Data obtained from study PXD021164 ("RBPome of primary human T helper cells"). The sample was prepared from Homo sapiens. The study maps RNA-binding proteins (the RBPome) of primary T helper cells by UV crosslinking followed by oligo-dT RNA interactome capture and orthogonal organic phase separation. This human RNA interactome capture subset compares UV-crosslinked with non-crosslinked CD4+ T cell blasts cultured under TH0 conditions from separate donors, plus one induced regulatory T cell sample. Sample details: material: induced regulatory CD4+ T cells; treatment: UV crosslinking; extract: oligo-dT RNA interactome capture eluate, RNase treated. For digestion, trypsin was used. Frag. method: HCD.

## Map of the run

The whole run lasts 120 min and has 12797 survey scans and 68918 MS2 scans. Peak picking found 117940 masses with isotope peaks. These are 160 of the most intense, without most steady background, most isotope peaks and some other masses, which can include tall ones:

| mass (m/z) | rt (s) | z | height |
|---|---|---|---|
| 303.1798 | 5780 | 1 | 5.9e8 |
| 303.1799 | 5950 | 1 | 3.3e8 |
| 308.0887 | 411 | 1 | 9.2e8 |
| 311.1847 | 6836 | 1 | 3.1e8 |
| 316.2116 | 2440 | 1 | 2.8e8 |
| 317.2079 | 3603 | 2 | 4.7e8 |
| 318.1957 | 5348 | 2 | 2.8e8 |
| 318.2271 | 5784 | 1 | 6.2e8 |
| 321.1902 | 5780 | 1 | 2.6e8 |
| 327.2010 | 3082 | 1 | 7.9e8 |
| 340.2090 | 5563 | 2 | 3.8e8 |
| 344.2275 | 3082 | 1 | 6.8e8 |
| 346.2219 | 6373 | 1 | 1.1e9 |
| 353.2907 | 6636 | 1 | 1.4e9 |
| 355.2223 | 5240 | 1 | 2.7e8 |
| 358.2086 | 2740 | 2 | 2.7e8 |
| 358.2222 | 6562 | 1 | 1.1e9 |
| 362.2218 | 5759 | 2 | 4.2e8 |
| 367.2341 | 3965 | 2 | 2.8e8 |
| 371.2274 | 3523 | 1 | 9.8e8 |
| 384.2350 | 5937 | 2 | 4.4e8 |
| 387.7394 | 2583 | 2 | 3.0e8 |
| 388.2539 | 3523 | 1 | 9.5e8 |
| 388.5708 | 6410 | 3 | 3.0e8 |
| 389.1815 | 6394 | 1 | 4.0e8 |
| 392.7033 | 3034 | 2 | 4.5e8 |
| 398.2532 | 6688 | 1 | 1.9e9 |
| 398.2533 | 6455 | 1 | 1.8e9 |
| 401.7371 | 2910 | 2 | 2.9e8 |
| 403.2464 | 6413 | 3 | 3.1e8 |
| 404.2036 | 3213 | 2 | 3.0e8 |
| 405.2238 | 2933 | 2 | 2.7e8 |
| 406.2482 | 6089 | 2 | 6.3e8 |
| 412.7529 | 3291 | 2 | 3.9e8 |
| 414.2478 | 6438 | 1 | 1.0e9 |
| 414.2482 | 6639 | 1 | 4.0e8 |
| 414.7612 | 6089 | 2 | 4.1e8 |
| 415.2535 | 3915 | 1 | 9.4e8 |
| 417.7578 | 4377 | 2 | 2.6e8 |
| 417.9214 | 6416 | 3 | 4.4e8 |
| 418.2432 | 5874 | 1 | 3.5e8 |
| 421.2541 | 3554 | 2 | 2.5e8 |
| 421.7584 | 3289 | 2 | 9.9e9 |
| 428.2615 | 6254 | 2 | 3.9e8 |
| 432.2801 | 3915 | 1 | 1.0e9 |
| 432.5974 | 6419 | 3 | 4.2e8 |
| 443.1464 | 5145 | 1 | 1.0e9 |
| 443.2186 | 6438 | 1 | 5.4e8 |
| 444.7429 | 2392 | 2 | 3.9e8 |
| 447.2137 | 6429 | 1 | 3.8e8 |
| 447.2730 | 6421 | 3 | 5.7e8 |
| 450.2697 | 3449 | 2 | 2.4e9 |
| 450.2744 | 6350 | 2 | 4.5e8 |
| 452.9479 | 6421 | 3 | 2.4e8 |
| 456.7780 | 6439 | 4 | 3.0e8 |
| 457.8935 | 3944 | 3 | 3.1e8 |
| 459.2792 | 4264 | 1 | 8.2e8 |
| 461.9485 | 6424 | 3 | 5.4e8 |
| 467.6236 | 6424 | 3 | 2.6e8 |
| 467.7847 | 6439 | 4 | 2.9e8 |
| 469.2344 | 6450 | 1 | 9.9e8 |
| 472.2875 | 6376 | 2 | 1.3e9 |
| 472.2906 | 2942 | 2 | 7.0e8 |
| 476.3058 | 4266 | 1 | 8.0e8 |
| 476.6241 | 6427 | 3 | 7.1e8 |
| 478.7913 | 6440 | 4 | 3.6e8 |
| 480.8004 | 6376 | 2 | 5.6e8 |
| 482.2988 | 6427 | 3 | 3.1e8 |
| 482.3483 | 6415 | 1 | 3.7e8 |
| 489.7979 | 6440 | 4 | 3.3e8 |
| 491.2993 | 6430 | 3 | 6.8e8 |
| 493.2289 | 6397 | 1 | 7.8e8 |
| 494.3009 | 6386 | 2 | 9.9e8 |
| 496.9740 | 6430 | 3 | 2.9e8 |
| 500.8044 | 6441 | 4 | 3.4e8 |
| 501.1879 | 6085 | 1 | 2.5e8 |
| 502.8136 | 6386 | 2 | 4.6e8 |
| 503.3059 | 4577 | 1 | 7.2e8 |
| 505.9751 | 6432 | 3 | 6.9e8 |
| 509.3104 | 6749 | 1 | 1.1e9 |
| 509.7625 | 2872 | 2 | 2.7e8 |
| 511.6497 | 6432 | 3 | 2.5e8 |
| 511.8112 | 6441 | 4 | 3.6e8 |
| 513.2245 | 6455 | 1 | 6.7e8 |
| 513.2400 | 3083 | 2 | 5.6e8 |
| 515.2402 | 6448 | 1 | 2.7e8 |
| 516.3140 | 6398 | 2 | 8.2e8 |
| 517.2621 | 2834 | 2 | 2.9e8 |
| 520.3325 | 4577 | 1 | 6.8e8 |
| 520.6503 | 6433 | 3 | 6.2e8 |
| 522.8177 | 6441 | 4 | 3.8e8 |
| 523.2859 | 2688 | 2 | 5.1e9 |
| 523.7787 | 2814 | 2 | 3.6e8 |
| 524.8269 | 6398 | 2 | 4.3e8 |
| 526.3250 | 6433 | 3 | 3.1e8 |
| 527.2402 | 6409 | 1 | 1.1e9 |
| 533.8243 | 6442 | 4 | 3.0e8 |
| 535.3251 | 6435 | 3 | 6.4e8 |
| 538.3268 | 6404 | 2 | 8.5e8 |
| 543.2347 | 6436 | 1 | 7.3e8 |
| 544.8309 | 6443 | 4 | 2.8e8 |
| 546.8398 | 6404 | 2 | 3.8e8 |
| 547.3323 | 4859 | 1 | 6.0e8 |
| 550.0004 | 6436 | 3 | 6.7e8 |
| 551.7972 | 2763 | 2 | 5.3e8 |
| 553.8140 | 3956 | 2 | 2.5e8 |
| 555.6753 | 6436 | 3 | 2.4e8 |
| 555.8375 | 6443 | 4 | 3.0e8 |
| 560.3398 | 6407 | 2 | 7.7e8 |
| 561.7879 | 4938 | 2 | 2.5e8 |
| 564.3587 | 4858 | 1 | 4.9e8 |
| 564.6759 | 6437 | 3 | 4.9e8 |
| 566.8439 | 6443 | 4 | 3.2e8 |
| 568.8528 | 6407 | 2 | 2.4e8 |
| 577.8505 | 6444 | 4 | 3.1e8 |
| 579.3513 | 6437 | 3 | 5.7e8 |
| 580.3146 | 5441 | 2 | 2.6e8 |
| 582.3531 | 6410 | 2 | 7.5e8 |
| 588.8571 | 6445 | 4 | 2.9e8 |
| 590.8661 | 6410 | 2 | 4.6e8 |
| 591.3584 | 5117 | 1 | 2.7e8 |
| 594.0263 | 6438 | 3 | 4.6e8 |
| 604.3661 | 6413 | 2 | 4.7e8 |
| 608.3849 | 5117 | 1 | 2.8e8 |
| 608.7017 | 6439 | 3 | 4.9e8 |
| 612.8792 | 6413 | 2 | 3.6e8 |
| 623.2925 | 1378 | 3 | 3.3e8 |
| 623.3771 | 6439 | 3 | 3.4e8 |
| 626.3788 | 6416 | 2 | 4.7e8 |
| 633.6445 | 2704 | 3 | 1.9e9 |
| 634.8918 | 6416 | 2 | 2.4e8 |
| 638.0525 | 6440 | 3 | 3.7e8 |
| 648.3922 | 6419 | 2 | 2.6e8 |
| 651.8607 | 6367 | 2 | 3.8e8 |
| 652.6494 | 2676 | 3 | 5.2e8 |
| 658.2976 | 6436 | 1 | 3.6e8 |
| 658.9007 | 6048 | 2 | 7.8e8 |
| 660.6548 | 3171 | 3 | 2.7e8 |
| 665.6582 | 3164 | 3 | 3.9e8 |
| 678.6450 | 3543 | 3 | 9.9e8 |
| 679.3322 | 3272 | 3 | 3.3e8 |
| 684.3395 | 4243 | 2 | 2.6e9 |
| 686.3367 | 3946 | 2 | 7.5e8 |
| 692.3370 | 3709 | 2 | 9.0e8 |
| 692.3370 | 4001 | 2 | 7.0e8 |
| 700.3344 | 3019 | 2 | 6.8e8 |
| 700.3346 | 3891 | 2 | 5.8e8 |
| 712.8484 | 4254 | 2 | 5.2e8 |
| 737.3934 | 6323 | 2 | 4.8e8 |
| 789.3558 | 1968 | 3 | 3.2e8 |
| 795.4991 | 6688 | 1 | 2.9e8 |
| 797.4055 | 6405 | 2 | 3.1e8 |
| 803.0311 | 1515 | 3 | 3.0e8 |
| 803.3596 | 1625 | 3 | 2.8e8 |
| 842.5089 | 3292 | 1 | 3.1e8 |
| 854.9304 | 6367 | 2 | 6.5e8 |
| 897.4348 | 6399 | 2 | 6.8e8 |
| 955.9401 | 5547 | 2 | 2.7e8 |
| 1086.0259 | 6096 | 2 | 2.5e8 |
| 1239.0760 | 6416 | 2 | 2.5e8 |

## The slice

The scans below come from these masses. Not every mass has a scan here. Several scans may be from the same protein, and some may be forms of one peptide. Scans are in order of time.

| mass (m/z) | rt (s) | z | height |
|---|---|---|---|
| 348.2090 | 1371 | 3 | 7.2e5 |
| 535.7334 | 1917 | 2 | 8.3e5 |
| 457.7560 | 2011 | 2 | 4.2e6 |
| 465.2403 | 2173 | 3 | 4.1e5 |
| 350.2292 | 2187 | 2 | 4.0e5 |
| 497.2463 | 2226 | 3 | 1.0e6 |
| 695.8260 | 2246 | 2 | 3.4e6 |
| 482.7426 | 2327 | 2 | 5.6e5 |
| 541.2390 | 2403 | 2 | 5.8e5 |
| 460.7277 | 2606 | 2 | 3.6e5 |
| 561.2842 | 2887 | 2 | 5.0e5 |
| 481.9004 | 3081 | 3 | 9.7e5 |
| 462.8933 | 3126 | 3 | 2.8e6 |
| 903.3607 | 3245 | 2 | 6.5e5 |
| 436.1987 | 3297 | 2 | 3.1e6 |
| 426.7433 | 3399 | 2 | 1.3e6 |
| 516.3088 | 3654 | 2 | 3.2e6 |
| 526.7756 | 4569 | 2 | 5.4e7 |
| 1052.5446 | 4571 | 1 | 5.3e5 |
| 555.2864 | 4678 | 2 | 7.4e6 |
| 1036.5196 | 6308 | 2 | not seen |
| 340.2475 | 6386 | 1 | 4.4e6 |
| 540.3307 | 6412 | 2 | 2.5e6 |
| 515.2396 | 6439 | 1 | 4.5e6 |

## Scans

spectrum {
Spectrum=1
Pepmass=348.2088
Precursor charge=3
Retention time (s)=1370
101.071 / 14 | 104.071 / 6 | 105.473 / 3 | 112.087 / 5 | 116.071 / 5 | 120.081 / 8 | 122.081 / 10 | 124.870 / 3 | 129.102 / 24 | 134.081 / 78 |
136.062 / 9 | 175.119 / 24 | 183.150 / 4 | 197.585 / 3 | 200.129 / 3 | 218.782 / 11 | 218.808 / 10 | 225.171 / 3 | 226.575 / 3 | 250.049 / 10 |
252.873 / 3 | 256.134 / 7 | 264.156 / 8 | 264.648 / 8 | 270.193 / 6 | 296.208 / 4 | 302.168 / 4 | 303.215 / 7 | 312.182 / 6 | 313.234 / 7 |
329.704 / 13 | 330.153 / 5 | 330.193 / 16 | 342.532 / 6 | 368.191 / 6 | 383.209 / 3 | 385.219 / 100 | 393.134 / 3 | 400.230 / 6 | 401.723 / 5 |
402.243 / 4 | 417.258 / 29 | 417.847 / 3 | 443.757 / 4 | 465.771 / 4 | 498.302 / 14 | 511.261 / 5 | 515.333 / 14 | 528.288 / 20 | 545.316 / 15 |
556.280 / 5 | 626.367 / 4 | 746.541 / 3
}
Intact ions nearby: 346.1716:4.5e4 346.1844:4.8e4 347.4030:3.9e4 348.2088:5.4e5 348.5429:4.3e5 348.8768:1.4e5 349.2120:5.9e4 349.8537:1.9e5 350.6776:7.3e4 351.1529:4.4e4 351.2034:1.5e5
Explained peaks: y1 +R (175.119) | y2 +K (303.215) | y3 +N (417.258) | y4 +Q (545.316) | y5^2 +I (329.704) | y7^2 +LD (443.757) | b2 +RL (270.193) | b3 +D (385.219) | b4 +I (498.302) | b5 +Q (626.367) | y3-NH3 (400.230) | y4-NH3 (528.288) | y4-NH3^2 (264.648) | b3-NH3 (368.191) | p-NH3^3 (342.532) | imm(Q) (101.071) | imm(R-NH3) (112.087)
Hits:
#1 RLDIQNKR (prob. 99%)
Protein: Transcriptional regulator protein Pur-beta (PURB, Q96QR8)

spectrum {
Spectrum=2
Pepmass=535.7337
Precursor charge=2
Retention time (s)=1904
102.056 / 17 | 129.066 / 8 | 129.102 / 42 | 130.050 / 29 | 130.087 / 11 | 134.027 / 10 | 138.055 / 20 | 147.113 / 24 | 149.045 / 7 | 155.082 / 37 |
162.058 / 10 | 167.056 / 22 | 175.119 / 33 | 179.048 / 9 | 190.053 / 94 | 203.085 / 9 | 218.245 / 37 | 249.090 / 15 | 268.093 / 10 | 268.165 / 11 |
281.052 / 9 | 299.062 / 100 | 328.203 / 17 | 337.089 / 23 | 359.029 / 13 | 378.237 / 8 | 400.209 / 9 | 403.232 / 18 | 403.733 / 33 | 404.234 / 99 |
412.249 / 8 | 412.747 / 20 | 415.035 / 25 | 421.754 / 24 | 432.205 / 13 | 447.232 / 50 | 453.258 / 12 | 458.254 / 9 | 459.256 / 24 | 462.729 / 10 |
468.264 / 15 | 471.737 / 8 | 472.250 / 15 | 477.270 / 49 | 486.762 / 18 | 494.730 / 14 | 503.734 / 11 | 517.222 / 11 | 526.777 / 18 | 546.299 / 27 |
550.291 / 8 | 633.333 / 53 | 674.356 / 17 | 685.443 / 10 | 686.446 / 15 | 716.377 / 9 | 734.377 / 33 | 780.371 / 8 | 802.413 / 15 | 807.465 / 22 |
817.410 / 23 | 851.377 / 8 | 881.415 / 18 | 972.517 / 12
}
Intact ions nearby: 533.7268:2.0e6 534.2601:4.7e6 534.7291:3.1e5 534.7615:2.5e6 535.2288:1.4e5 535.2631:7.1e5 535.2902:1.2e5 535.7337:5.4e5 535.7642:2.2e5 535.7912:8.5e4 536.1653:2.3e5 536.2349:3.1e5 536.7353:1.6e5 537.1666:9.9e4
Explained peaks: y1 +R (175.119) | y4 +GTN (447.232) | y5 +V (546.299) | y6 +S (633.333) | y7 +T (734.377) | y8 +M[+15.9949] (881.415) | b1 +[+42.0106]-M[+15.9949] (190.053) | b2 +M[+15.9949] (337.089) | y8-H2O^2 (432.205) | a1 (162.058) | p-CH4SO^2 (503.734)
Hits:
#1 [+42.0106]-M[+15.9949]M[+15.9949]TSVGTNR (prob. 99%)
Protein: Ubiquitin-associated protein 2-like (UBAP2L, Q14157)

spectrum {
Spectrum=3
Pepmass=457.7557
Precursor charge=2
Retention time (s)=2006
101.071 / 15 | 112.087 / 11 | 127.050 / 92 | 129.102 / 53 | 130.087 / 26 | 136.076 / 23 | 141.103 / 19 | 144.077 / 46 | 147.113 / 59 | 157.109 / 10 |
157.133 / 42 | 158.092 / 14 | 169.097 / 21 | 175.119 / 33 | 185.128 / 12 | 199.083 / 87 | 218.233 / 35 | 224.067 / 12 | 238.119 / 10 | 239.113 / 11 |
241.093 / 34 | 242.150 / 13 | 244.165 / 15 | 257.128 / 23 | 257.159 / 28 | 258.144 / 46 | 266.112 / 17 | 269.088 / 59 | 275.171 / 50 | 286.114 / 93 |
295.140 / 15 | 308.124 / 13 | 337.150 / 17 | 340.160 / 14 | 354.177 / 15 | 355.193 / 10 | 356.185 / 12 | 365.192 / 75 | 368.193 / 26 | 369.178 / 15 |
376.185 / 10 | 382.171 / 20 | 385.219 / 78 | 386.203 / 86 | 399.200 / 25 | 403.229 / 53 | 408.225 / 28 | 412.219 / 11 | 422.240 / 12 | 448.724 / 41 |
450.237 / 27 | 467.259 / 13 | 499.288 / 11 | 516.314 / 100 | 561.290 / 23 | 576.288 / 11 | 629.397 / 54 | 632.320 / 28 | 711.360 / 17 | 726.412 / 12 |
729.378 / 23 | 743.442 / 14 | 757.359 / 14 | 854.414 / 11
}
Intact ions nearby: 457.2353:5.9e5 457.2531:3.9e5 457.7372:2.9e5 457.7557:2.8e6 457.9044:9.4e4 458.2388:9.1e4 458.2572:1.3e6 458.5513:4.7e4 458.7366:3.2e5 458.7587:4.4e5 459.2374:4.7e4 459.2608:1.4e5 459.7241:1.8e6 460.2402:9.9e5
Explained peaks: y1 +K (147.113) | y2 +Q (275.171) | y3 +Q (403.229) | y4 +I (516.314) | y5 +L (629.397) | y6 +N (743.442) | b2 +[+57.0215]-NN (286.114) | b3 +L (399.200) | y1-H2O (129.102) | y1-NH3 (130.087) | y2-H2O (257.159) | y2-NH3 (258.144) | y3-H2O (385.219) | y3-NH3 (386.203) | y4-NH3 (499.288) | y6-NH3 (726.412) | b2-NH3 (269.088) | b3-NH3 (382.171) | a1 (144.077) | imm(Q) (101.071)
Hits:
#1 [+57.0215]-NNLIQQK (prob. 85%)
#2 something else (prob. 15%)
Protein: Muscleblind-like protein 1 (MBNL1, Q9NR56) (or a close relative)

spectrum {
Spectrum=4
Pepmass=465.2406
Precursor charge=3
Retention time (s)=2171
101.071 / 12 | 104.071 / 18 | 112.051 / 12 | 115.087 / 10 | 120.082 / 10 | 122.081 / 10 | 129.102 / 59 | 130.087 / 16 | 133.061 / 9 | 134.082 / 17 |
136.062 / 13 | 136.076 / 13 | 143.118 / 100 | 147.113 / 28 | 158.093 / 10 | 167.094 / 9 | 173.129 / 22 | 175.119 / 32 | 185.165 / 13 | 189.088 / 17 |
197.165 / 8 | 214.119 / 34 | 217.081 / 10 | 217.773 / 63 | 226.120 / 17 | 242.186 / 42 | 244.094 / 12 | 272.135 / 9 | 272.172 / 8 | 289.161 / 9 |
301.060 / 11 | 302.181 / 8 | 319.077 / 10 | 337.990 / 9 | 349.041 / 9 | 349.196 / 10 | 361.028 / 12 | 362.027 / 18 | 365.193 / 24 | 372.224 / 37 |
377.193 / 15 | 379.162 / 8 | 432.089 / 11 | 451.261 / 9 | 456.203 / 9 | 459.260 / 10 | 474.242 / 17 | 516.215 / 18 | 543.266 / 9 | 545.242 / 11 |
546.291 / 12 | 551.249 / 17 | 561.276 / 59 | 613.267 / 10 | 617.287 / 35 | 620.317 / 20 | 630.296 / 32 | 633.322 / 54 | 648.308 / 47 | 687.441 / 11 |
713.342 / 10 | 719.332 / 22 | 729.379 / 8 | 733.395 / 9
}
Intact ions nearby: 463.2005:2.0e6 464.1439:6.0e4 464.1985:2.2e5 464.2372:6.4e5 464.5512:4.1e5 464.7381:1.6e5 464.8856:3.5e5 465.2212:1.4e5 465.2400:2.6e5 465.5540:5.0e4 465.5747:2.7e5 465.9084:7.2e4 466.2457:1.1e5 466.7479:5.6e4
Explained peaks: y1 +K (147.113) | y3 +PQ (372.224) | y4 +S (459.260) | y5 +S (546.291) | y6 +S (633.322) | b2 +[+57.0215]-RY (377.193) | b3 +P (474.242) | b4 +S (561.276) | b5 +S (648.308) | y1-H2O (129.102) | y1-NH3 (130.087) | y7-NH3 (729.379) | y7-NH3^2 (365.193) | b4-H2O (543.266) | b4-H2O^2 (272.135) | b5-H2O (630.296) | a2 (349.196) | a5 (620.317) | imm(Q) (101.071) | imm(Y) (136.076)
Hits:
#1 [+57.0215]-RYPSSISSSPQK (prob. 75%)
#2 something else (prob. 25%)
Protein: Ubiquitin-associated protein 2-like (UBAP2L, Q14157), if the peptide is right

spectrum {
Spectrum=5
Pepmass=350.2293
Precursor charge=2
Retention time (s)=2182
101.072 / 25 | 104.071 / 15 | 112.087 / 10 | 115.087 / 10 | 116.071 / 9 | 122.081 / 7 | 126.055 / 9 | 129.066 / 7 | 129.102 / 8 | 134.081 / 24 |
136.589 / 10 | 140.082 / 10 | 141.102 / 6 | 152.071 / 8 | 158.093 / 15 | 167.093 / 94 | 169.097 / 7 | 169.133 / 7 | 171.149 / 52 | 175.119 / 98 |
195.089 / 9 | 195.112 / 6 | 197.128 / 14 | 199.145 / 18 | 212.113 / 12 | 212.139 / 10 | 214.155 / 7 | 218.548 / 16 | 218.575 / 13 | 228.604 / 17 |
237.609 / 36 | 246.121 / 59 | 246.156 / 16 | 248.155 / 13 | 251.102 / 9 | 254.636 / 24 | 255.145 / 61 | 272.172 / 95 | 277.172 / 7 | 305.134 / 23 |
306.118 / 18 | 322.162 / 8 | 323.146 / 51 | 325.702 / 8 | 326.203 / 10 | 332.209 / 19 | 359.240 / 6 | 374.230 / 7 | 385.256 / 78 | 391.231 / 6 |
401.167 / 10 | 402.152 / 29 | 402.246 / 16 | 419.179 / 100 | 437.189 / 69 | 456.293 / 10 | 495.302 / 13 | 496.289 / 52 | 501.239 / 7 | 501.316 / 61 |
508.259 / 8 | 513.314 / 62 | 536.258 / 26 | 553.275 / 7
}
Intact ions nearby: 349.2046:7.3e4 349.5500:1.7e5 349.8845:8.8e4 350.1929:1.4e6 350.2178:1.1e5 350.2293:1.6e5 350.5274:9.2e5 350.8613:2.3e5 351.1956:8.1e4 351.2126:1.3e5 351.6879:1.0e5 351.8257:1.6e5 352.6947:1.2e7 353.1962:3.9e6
Explained peaks: y1 +R (175.119) | y2 +A (246.156) | y4 +GV (402.246) | y5 +V (501.316) | b2 +VV (199.145) | y1-NH3 (158.093) | a2 (171.149) | imm(R-NH3) (112.087)
Hits:
#1 VVVGVAR (prob. 85%)
#2 something else (prob. 15%)
Protein: PHD finger protein 3 (PHF3, Q92576)

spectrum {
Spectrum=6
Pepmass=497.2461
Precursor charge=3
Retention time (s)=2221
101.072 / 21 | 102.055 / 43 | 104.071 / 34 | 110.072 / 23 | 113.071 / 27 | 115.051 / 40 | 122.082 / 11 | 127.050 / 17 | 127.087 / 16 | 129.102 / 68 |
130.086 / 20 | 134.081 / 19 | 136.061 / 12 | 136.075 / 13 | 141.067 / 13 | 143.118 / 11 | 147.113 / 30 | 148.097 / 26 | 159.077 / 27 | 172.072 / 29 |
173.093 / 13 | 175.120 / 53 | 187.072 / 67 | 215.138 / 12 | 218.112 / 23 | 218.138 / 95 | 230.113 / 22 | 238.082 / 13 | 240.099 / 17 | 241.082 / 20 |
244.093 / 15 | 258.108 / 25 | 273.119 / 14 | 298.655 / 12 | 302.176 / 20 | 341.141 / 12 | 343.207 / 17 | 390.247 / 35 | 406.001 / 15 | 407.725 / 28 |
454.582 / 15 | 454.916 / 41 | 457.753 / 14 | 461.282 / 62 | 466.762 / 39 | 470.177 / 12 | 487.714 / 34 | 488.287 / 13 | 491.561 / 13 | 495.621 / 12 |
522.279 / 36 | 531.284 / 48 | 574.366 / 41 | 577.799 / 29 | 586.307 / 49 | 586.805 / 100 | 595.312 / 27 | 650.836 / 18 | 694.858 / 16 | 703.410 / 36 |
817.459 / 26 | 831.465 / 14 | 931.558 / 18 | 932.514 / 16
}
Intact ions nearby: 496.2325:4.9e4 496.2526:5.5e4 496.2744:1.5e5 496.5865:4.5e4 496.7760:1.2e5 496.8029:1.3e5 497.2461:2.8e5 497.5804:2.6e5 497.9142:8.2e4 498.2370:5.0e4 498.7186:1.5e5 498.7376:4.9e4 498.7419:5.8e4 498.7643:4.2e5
Explained peaks: y1 +R (175.120) | y3 +SK (390.247) | y4 +A (461.282) | y5 +L (574.366) | y6 +E (703.410) | y7 +Q (831.465) | y8 +T (932.514) | y8^2 (466.762) | y9^2 +E (531.284) | y10^2 +Q (595.312) | b2 +GG (115.051) | b3 +G (172.072) | y6-H2O^2 (343.207) | y7-NH3^2 (407.725) | y8-H2O^2 (457.753) | y9-H2O^2 (522.279) | y10-H2O^2 (586.307) | y10-NH3^2 (586.805) | y11-H2O^2 (650.836) | internal GGE (244.093) | imm(Q) (101.072) | imm(E) (102.055)
Hits:
#1 GGGEQETQELASKR (prob. 99%)
Protein: Transcriptional regulator protein Pur-beta (PURB, Q96QR8)

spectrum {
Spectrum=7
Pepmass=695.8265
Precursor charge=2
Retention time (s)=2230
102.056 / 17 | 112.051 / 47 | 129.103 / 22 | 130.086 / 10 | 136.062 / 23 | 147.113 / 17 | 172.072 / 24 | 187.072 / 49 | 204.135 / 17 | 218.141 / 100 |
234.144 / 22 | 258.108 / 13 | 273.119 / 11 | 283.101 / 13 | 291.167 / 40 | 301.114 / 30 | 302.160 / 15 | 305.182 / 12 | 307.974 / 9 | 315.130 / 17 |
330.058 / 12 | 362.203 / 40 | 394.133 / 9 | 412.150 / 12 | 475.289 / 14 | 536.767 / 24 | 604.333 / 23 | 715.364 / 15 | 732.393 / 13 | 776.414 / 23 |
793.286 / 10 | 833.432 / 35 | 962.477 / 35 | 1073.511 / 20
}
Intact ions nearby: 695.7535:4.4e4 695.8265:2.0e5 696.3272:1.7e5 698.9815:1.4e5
Explained peaks: y1 +K (147.113) | y2 +S (234.144) | y3 +A (305.182) | y5 +E[+57.0215]L (604.333) | y6 +Q (732.393) | y7 +T (833.432) | y8 +E (962.477) | b3 +GGG (172.072) | b4 +E (301.114) | y1-H2O (129.103) | y1-NH3 (130.086) | y6-NH3 (715.364) | y9-NH3 (1073.511) | y9-H2O^2 (536.767) | b4-H2O (283.101) | b5-NH3 (412.150) | a4 (273.119) | internal GEQ (315.130) | imm(E) (102.056)
Hits:
#1 GGGEQETQE[+57.0215]LASK (prob. 30%)
#2 something else (prob. 70%)
Protein: Transcriptional regulator protein Pur-beta (PURB, Q96QR8), if the peptide is right

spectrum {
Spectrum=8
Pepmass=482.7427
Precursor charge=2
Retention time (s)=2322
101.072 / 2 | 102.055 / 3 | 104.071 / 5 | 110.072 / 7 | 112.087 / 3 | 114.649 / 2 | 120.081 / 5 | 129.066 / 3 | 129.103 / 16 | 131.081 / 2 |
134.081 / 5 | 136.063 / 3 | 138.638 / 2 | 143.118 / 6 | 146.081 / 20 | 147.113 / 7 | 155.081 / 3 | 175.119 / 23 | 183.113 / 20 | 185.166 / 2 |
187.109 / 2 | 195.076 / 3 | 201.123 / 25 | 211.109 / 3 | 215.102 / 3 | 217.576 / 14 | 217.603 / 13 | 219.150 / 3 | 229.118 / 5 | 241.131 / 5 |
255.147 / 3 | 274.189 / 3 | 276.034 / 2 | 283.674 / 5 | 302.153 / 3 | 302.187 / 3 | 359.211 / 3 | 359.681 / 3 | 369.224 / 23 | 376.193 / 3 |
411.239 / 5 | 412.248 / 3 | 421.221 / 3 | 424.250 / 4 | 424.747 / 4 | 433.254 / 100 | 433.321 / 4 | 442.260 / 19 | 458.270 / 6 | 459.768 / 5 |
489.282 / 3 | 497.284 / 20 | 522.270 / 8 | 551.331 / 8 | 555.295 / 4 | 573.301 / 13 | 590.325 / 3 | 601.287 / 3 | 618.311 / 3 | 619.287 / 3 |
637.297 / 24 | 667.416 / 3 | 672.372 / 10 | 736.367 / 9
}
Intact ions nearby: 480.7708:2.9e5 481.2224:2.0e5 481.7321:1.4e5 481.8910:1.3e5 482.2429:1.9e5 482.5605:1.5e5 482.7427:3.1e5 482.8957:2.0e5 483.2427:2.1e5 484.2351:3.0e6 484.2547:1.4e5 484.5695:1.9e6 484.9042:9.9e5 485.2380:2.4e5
Explained peaks: y1 +R (175.119) | y2 +V (274.189) | y3 +M[+15.9949] (421.221) | y4 +T (522.270) | y5 +D (637.297) | y6 +V (736.367) | b2 +EV (229.118) | y4-CH4SO (458.270) | y5-CH4SO (573.301) | y5-H2O (619.287) | y6-CH4SO (672.372) | y6-H2O^2 (359.681) | b2-H2O (211.109) | a1 (102.055) | a2 (201.123) | imm(R-NH3) (112.087)
Hits:
#1 EVVDTM[+15.9949]VR (prob. 99%)
Protein: Protein argonaute-4 (AGO4, Q9HCK5)

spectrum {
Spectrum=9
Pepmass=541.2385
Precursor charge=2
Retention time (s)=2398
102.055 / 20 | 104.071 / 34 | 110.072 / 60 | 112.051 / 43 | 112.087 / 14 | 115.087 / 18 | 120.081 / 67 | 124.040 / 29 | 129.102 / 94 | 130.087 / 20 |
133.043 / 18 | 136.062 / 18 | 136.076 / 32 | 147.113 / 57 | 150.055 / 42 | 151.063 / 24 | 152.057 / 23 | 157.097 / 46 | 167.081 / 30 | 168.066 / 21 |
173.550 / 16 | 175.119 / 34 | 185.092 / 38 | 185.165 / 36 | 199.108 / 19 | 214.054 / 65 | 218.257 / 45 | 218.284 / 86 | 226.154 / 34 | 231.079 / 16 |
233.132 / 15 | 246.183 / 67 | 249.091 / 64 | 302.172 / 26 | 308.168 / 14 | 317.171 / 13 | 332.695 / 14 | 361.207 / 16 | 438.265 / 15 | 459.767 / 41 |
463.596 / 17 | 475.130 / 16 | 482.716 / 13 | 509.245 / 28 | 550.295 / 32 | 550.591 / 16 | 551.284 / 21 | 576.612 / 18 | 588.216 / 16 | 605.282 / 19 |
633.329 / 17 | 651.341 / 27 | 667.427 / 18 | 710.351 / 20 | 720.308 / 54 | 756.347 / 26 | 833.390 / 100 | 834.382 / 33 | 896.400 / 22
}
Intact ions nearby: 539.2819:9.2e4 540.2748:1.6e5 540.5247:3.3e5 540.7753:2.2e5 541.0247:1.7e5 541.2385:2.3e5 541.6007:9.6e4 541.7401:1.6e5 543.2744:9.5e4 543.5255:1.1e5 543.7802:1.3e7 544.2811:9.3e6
Explained peaks: y1 +K (147.113) | y2 +V (246.183) | y3 +D (361.207) | y5 +ED (605.282) | y6 +D (720.308) | y7 +L (833.390) | b2 +TM[+15.9949] (249.091) | y1-H2O (129.102) | y1-NH3 (130.087) | b2-CH4SO (185.092) | b2-H2O (231.079) | p-CH4SO^2 (509.245) | internal DEDD (475.130) | imm(E) (102.055)
Hits:
#1 TM[+15.9949]LDEDDVK (prob. 99%)
Protein: ATP-dependent RNA helicase DHX8 (DHX8, Q14562)

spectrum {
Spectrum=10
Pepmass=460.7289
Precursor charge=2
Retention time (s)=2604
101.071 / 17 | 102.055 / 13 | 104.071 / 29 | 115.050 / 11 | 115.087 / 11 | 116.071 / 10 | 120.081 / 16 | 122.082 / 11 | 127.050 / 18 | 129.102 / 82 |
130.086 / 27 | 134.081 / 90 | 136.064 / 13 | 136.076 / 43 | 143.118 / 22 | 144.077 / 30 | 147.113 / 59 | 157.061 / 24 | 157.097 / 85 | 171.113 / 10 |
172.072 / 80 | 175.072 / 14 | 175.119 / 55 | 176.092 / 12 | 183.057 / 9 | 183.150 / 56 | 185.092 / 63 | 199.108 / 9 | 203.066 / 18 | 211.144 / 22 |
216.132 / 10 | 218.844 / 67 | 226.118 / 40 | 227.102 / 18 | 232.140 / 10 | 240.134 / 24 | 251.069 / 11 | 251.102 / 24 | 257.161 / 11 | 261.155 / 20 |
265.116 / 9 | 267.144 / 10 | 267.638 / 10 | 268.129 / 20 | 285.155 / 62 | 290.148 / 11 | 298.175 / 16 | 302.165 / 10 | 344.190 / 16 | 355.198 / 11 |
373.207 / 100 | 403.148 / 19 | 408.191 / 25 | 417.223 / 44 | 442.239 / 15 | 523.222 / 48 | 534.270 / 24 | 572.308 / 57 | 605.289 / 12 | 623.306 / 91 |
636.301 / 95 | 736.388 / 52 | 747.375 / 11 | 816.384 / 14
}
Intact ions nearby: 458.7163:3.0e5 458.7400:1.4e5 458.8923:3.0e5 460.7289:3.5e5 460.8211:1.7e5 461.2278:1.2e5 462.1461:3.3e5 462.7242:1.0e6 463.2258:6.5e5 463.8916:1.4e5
Explained peaks: y1 +K (147.113) | y2 +N (261.155) | y3 +M[+15.9949] (408.191) | y4 +D (523.222) | y5 +L (636.301) | b2 +NG (172.072) | b3 +L (285.155) | y1-H2O (129.102) | y1-NH3 (130.086) | y3-CH4SO (344.190) | b3-H2O (267.144) | b3-NH3 (268.129) | a2 (144.077) | a3 (257.161)
Hits:
#1 NGLLDM[+15.9949]NK (prob. 99%)
Protein: ERI1 exoribonuclease 3 (ERI3, O43414)

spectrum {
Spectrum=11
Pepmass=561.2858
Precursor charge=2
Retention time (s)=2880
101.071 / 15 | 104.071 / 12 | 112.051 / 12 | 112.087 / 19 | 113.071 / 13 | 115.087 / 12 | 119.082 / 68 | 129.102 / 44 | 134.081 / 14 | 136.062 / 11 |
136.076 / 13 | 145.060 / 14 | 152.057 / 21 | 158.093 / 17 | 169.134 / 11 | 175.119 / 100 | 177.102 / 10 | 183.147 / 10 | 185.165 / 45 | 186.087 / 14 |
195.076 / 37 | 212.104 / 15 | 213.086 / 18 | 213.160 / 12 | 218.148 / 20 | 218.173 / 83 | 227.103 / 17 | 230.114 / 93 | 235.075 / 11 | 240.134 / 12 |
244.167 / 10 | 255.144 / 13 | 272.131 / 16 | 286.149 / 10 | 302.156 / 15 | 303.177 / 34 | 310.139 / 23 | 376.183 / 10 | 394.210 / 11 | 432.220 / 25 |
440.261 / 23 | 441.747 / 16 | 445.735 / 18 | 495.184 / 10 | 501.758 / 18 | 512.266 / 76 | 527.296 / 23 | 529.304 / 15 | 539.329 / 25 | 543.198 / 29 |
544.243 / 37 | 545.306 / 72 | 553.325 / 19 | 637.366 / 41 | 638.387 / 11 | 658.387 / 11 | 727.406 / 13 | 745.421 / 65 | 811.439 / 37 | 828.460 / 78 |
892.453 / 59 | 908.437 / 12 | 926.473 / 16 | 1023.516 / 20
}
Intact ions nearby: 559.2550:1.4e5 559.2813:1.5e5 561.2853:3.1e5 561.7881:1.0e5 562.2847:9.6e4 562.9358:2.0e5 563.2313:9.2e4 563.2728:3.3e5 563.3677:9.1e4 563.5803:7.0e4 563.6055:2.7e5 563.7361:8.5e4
Explained peaks: y1 +R (175.119) | y2 +Q (303.177) | y3 +E (432.220) | y4 +L (545.306) | y5 +I (658.387) | y6 +S (745.421) | y7 +M[+15.9949] (892.453) | b2 +TQ (230.114) | y1-NH3 (158.093) | y2-NH3 (286.149) | y4-H2O (527.296) | y6-H2O (727.406) | y7-CH4SO (828.460) | y8-H2O^2 (501.758) | b2-H2O (212.104) | b2-NH3 (213.086) | imm(Q) (101.071) | imm(R-NH3) (112.087)
Hits:
#1 TQM[+15.9949]SILEQR (prob. 99%)
Protein: ATP-dependent RNA helicase DHX8 (DHX8, Q14562)

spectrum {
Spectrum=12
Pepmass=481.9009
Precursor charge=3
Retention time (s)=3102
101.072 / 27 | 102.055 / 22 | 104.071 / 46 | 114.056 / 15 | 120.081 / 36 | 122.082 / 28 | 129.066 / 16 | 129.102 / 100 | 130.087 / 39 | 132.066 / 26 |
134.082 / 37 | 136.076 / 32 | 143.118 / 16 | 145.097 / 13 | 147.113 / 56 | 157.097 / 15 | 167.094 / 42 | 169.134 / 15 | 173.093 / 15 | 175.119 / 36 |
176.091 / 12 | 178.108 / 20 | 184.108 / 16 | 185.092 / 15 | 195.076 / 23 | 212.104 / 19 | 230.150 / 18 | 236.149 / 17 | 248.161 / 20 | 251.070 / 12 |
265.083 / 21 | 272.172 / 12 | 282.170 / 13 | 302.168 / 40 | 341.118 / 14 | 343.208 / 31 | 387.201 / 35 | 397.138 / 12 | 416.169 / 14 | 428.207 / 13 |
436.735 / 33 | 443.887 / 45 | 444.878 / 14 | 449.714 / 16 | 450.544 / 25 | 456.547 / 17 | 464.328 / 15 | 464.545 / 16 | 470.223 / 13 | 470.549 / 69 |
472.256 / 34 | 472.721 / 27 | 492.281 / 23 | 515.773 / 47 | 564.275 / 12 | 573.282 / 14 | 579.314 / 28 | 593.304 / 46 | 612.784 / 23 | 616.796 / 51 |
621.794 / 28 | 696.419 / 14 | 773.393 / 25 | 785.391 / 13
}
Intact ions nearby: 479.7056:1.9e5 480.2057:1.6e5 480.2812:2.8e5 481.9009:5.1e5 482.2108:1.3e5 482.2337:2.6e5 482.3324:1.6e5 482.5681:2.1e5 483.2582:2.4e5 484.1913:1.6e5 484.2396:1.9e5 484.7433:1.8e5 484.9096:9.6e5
Explained peaks: y1 +K (147.113) | y2 +T (248.161) | y4 +PF (492.281) | y5 +S (579.314) | y6 +H[+57.0215] (773.393) | y6^2 (387.201) | y7^2 +V (436.735) | y8^2 +A (472.256) | y9^2 +S (515.773) | y10^2 +D (573.282) | y11^2 +S (616.796) | y12^3 +P (443.887) | b2 +NP (212.104) | y1-H2O (129.102) | y1-NH3 (130.087) | y2-H2O (230.150) | y10-H2O^2 (564.275) | b2-NH3 (195.076) | b4-NH3 (397.138) | a2 (184.108) | imm(F) (120.081)
Hits:
#1 NPSDSAVH[+57.0215]SPFTK (prob. 90%)
Protein: Ubiquitin-associated protein 2-like (UBAP2L, Q14157)

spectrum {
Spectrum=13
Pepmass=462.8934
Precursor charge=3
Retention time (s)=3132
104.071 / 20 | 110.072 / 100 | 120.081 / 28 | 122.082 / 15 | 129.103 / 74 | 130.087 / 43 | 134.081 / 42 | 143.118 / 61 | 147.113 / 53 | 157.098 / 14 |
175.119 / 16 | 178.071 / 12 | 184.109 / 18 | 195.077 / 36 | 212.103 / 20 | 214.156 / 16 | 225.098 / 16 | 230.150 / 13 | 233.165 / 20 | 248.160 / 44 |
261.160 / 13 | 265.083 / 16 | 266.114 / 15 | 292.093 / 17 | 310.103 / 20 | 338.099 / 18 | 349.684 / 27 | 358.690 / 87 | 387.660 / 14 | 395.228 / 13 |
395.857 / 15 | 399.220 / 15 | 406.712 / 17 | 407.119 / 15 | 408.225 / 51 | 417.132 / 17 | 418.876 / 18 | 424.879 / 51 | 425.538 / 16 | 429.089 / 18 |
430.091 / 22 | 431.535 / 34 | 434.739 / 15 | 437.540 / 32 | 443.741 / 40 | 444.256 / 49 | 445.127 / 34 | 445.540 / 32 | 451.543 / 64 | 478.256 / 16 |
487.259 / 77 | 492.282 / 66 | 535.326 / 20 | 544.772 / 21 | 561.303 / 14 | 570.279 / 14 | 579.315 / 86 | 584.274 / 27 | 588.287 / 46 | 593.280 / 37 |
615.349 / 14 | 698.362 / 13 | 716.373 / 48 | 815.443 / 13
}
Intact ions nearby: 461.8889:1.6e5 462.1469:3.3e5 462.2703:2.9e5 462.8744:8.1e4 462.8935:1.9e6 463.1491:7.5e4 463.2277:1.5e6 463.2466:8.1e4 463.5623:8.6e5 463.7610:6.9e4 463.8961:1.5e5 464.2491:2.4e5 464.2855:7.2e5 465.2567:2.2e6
Against scan 12, the neutral mass is about 57.02 Da lighter. The peaks in common include that scan's b2, y1, y2, y4 and y5. Moved by the same mass, divided by the ion's charge: scan 12's y6 to 716.373, y6^2 to 358.690, y7^2 to 408.225, y8^2 to 443.741, y9^2 to 487.259.
Explained peaks: y1 +K (147.113) | y2 +T (248.160) | y3 +F (395.228) | y4 +P (492.282) | y5 +S (579.315) | y6 +H (716.373) | y6^2 (358.690) | y7 +V (815.443) | y7^2 (408.225) | y8^2 +A (443.741) | y9^2 +S (487.259) | y10^2 +D (544.772) | y11^2 +S (588.287) | y12^3 +P (424.879) | b2 +NP (212.103) | y1-H2O (129.103) | y1-NH3 (130.087) | y2-H2O (230.150) | y5-H2O (561.303) | y6-H2O (698.362) | y6-H2O^2 (349.684) | y7-H2O^2 (399.220) | y8-H2O^2 (434.739) | y9-H2O^2 (478.256) | b2-NH3 (195.077) | a2 (184.109) | internal HS (225.098) | imm(H) (110.072) | imm(F) (120.081)
Hits:
#1 NPSDSAVHSPFTK (prob. 99%)
Protein: Ubiquitin-associated protein 2-like (UBAP2L, Q14157)

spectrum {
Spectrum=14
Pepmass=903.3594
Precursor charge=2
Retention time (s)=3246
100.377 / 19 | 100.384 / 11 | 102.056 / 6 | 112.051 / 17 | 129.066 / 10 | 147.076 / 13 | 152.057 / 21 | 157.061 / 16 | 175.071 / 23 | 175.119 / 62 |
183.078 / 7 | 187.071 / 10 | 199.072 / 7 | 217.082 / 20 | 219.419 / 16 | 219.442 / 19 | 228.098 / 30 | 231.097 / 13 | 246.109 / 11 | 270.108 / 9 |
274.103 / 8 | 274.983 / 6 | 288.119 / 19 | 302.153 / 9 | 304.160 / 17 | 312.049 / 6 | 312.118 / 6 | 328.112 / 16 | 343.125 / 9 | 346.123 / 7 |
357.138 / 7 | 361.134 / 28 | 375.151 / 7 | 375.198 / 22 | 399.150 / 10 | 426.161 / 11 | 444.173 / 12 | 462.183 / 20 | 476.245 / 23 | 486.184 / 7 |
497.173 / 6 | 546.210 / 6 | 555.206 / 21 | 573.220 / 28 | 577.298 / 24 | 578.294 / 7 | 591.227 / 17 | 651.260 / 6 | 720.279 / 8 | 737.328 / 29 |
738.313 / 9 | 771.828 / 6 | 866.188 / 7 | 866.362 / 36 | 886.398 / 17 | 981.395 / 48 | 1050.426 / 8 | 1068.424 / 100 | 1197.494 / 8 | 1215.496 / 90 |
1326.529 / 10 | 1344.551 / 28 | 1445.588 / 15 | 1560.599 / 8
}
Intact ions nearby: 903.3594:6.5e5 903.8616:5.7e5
Explained peaks: y1 +R (175.119) | y2 +E (304.160) | y3 +A (375.198) | y4 +T (476.245) | y5 +T (577.298) | y6 +C[+57.0215] (737.328) | y7 +E (866.362) | y8 +D (981.395) | y9 +S (1068.424) | y10 +F (1215.496) | y11 +E (1344.551) | y12 +T (1445.588) | y13 +D (1560.599) | b2 +SS (175.071) | b3 +A (246.109) | b4 +D (361.134) | b5 +T (462.183) | b6 +E (591.227) | y9-H2O (1050.426) | y10-H2O (1197.494) | y11-H2O (1326.529) | b2-H2O (157.061) | b3-H2O (228.098) | b4-H2O (343.125) | b5-H2O (444.173) | b6-H2O (573.220) | b7-H2O (720.279) | a2 (147.076) | internal AD (187.071) | internal DT-H2O (199.072) | internal DT (217.082) | internal TE (231.097) | internal ADT-H2O (270.108) | internal SAD (274.103) | internal ADT (288.119) | internal DTE-H2O (328.112) | internal DTE (346.123) | internal SADT (375.151) | imm(E) (102.056)
Hits:
#1 SSADTEFSDEC[+57.0215]TTAER (prob. 99%)
Protein: 3'-5' RNA helicase YTHDC2 (YTHDC2, Q9H6S0)

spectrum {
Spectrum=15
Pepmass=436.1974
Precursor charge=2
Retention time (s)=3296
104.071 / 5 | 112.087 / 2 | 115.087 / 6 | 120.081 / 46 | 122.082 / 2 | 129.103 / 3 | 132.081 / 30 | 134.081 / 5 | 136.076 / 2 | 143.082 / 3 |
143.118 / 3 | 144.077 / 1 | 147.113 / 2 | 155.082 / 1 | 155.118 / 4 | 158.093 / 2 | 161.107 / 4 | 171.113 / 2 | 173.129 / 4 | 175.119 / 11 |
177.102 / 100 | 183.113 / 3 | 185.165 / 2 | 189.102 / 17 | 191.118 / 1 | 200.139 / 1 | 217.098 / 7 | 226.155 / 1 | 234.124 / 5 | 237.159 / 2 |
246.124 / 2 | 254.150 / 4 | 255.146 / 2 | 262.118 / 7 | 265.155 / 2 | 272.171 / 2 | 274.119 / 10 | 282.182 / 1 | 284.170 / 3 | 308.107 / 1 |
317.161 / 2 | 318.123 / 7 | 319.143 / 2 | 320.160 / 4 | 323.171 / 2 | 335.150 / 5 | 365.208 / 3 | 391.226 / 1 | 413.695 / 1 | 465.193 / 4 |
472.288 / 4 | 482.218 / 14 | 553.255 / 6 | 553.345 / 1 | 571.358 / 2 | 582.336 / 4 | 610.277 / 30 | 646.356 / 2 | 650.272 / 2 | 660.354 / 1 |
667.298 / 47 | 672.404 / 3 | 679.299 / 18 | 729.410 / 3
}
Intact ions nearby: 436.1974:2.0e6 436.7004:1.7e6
Explained peaks: y1 +R (175.119) | y2 +C[+57.0215] (335.150) | y3 +F (482.218) | y4 +A (553.255) | y5 +G (610.277) | y6 +G (667.298) | b2 +[+57.0215]-FG (262.118) | b3 +G (319.143) | y1-NH3 (158.093) | y2-NH3 (318.123) | y3-NH3 (465.193) | y6-NH3 (650.272) | a1 (177.102) | a2 (234.124) | internal FC[+57.0215] (308.107) | imm(R-NH3) (112.087) | imm(F) (120.081)
Hits:
#1 [+57.0215]-FGGAFC[+57.0215]R (prob. 85%)
#2 something else (prob. 15%)
Protein: Transcriptional regulator protein Pur-beta (PURB, Q96QR8)

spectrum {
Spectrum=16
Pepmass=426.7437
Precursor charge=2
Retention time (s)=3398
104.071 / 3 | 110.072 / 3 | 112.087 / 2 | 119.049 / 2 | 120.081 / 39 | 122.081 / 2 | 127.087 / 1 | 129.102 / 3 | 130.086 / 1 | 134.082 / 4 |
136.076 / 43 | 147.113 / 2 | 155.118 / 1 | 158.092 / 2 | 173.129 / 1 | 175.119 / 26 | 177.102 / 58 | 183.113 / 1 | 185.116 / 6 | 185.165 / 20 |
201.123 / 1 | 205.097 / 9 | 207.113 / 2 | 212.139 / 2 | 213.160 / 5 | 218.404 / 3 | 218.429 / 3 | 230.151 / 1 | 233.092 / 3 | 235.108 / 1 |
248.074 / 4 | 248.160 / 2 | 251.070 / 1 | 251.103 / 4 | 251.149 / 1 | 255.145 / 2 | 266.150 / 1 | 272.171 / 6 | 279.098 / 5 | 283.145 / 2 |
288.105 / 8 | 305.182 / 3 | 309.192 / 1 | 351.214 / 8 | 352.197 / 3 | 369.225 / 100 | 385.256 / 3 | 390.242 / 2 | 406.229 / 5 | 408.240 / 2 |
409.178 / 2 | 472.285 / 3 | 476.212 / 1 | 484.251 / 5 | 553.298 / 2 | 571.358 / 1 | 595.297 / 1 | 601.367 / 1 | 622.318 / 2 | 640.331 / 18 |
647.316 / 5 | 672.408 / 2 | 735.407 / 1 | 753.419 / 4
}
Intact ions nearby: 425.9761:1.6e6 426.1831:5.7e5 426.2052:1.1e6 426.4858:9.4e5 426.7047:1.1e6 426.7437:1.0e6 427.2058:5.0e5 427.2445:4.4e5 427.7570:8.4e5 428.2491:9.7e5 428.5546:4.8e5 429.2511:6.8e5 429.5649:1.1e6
Explained peaks: y1 +K (147.113) | y2 +T (248.160) | y3 +G (305.182) | y4 +T (406.229) | y5 +F (553.298) | y6 +S (640.331) | y7 +L (753.419) | b2 +VL (213.160) | y1-H2O (129.102) | y1-NH3 (130.086) | y2-H2O (230.151) | y6-H2O (622.318) | y7-H2O (735.407) | a2 (185.165) | imm(F) (120.081)
Hits:
#1 VLSFTGTK (prob. 99%)
Protein: ATP-dependent RNA helicase DHX8 (DHX8, Q14562)

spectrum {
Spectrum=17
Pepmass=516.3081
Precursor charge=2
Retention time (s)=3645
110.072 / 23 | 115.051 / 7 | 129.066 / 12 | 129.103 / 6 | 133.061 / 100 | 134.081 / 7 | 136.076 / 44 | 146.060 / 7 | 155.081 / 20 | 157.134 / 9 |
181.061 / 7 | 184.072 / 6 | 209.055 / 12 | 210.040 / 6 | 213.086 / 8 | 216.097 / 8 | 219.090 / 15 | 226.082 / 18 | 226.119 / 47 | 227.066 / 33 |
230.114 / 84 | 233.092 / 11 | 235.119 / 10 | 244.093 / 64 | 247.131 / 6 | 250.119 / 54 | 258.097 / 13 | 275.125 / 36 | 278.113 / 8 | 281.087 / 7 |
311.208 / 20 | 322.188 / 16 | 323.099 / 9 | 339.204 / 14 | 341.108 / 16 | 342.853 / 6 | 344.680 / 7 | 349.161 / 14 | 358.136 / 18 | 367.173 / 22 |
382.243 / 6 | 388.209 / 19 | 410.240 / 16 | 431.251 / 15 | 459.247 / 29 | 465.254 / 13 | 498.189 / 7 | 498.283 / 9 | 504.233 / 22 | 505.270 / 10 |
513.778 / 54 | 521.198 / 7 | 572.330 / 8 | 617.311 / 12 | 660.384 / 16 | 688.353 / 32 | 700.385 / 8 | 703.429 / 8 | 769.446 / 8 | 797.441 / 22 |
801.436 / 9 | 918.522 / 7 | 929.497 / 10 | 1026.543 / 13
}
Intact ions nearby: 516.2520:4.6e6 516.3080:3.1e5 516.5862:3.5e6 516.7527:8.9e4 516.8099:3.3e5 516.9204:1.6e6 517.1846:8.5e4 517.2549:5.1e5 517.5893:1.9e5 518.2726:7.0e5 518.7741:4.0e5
Explained peaks: y7 (703.429) | y9 +SQ (918.522) | y1-H2O (129.103)
Hits:
#1 LSQSLGLVSK (prob. 35%)
#2 something else (prob. 65%)
Protein: 3'-5' RNA helicase YTHDC2 (YTHDC2, Q9H6S0), if the peptide is right

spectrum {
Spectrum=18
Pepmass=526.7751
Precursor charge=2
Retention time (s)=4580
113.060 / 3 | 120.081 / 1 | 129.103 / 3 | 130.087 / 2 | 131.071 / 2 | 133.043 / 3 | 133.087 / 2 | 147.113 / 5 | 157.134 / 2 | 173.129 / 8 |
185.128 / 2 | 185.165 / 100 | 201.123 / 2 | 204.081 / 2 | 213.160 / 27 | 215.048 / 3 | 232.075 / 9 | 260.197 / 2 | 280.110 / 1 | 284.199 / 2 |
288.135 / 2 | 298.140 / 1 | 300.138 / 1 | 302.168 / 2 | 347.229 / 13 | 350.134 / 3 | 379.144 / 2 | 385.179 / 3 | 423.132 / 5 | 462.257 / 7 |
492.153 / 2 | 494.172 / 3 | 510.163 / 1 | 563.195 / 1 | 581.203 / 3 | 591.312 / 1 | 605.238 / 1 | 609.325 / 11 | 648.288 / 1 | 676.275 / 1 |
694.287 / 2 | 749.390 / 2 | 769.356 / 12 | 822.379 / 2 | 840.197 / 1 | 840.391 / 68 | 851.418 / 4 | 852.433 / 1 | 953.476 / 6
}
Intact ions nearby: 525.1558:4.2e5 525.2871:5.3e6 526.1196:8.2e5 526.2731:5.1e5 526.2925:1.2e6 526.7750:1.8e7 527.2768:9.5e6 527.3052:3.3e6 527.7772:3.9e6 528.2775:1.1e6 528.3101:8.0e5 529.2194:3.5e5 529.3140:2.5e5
Explained peaks: y1 +K (147.113) | y2 +L (260.197) | y3 +S (347.229) | y4 +D (462.257) | y5 +F (609.325) | y6 +C[+57.0215] (769.356) | y6^2 (385.179) | y7 +A (840.391) | y8 +I (953.476) | b2 +VI (213.160) | b3 +A (284.199) | y1-H2O (129.103) | y1-NH3 (130.087) | y5-H2O (591.312) | y7-H2O (822.379) | a2 (185.165) | internal IA-CO (157.134) | internal SL-CO (173.129) | internal IA (185.128) | internal SL (201.123) | internal AC[+57.0215]-CO (204.081) | internal AC[+57.0215] (232.075) | internal FDS (350.134) | internal AC[+57.0215]F (379.144) | internal C[+57.0215]FD (423.132) | internal AC[+57.0215]FD (494.172) | internal C[+57.0215]FDS (510.163) | imm(F) (120.081) | imm(C(cam)) (133.043)
Hits:
#1 VIAC[+57.0215]FDSLK (prob. 99%)
Protein: Muscleblind-like protein 1 (MBNL1, Q9NR56) (or a close relative)

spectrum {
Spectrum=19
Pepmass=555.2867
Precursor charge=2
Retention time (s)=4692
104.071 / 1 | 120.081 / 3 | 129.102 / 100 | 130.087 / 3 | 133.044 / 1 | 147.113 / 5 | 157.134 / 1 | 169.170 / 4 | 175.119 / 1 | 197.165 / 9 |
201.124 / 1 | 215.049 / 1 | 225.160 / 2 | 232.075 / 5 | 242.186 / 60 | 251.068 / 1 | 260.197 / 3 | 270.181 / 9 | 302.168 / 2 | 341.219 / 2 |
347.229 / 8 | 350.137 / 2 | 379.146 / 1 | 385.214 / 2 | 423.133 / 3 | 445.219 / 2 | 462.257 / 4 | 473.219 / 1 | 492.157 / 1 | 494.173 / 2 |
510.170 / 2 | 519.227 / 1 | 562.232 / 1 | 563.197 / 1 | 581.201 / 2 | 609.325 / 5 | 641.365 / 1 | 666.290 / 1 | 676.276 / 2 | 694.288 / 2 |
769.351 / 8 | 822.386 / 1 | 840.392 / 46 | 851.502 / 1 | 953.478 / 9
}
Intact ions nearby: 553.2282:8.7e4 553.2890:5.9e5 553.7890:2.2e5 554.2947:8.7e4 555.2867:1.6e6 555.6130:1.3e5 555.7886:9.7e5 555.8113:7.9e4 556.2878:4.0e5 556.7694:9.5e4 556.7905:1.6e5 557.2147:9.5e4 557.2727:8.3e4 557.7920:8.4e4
Relative to scan 18, the neutral mass is about 57.02 Da heavier. Shared peaks include scan 18's y1, y2, y3, y4, y5, y6, y7 and y8. Shifted by that mass: that scan's b2 to 270.181, b3 to 341.219.
Explained peaks: y1 +K (147.113) | y2 +L (260.197) | y3 +S (347.229) | y4 +D (462.257) | y5 +F (609.325) | y6 +C[+57.0215] (769.351) | y7 +A (840.392) | y8 +I (953.478) | b2 +[+57.0215]-VI (270.181) | b3 +A (341.219) | y1-NH3 (130.087) | y7-H2O (822.386) | a1 (129.102) | a2 (242.186) | internal SL (201.124) | internal AC[+57.0215] (232.075) | internal FDS (350.137) | internal AC[+57.0215]F (379.146) | internal C[+57.0215]FD (423.133) | internal AC[+57.0215]FD (494.173) | imm(F) (120.081) | imm(C(cam)) (133.044)
Hits:
#1 [+57.0215]-VIAC[+57.0215]FDSLK (prob. 85%)
#2 something else (prob. 15%)
Protein: Muscleblind-like protein 1 (MBNL1, Q9NR56) (or a close relative)

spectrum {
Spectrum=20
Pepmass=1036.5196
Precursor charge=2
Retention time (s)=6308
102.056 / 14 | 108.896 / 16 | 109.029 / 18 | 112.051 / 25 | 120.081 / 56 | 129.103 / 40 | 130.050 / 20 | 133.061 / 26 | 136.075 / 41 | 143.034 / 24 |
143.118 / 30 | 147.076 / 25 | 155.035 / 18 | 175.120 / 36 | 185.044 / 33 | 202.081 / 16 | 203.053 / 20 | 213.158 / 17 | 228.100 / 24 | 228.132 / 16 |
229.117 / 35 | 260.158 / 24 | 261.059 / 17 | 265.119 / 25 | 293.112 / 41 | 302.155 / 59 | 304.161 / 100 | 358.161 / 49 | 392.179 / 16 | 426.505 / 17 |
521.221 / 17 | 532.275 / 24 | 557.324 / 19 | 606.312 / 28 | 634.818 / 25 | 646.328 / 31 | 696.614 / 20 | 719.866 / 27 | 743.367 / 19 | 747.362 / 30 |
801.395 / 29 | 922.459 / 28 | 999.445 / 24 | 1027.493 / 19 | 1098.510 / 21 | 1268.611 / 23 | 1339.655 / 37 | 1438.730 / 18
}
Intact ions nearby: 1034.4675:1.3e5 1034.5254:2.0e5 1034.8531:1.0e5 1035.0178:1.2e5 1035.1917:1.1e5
Explained peaks: none
Hits: unassigned

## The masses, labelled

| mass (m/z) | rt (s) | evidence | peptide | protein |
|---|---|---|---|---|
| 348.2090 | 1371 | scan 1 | RLDIQNKR | PURB |
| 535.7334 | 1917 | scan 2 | [+42.0106]-M[+15.9949]M[+15.9949]TSVGTNR | UBAP2L |
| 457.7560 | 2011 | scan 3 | [+57.0215]-NNLIQQK | MBNL1 (or a close relative) |
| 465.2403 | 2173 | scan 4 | [+57.0215]-RYPSSISSSPQK (uncertain) | UBAP2L, if the peptide is right |
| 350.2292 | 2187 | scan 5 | VVVGVAR | PHF3 |
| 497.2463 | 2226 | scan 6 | GGGEQETQELASKR | PURB |
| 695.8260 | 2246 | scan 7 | GGGEQETQE[+57.0215]LASK (only a guess) | PURB, if the peptide is right |
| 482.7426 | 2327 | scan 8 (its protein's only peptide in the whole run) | EVVDTM[+15.9949]VR | AGO4 (rests on one peptide) |
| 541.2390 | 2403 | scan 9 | TM[+15.9949]LDEDDVK | DHX8 |
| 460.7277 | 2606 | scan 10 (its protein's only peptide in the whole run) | NGLLDM[+15.9949]NK | ERI3 (rests on one peptide) |
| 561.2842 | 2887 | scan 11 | TQM[+15.9949]SILEQR | DHX8 |
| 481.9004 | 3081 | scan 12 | NPSDSAVH[+57.0215]SPFTK | UBAP2L |
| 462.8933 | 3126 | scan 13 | NPSDSAVHSPFTK | UBAP2L |
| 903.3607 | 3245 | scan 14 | SSADTEFSDEC[+57.0215]TTAER | YTHDC2 |
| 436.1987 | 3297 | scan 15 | [+57.0215]-FGGAFC[+57.0215]R | PURB |
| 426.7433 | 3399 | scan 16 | VLSFTGTK | DHX8 |
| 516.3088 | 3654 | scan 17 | LSQSLGLVSK (only a guess) | YTHDC2, if the peptide is right |
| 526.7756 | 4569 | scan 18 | VIAC[+57.0215]FDSLK | MBNL1 (or a close relative) |
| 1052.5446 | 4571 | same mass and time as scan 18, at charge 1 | VIAC[+57.0215]FDSLK | MBNL1 (or a close relative) |
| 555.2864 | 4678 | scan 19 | [+57.0215]-VIAC[+57.0215]FDSLK | MBNL1 (or a close relative) |
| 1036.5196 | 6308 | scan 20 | not assigned | - |
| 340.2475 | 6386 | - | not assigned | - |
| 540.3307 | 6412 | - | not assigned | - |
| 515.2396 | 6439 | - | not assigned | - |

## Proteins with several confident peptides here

- Scans 1, 6 and 15: 3 peptides of Transcriptional regulator protein Pur-beta (PURB, Q96QR8). These scans cover residues 25-45 and 268-274 of its 312 residues. Scan 7 may belong here too.
- Scans 2, 12 and 13: 2 peptides of Ubiquitin-associated protein 2-like (UBAP2L, Q14157). These scans cover residues 1-9 and 408-420 of its 1087 residues. Scan 4 may belong here too.
- Scans 3, 18 and 19: 2 peptides of Muscleblind-like protein 1 (MBNL1, Q9NR56). These scans cover residues 50-58 and 85-91 of its 388 residues. Each could also come from a close relative.
- Scans 9, 11 and 16: 3 peptides of ATP-dependent RNA helicase DHX8 (DHX8, Q14562). These scans cover residues 132-140, 323-330 and 554-562 of its 1220 residues.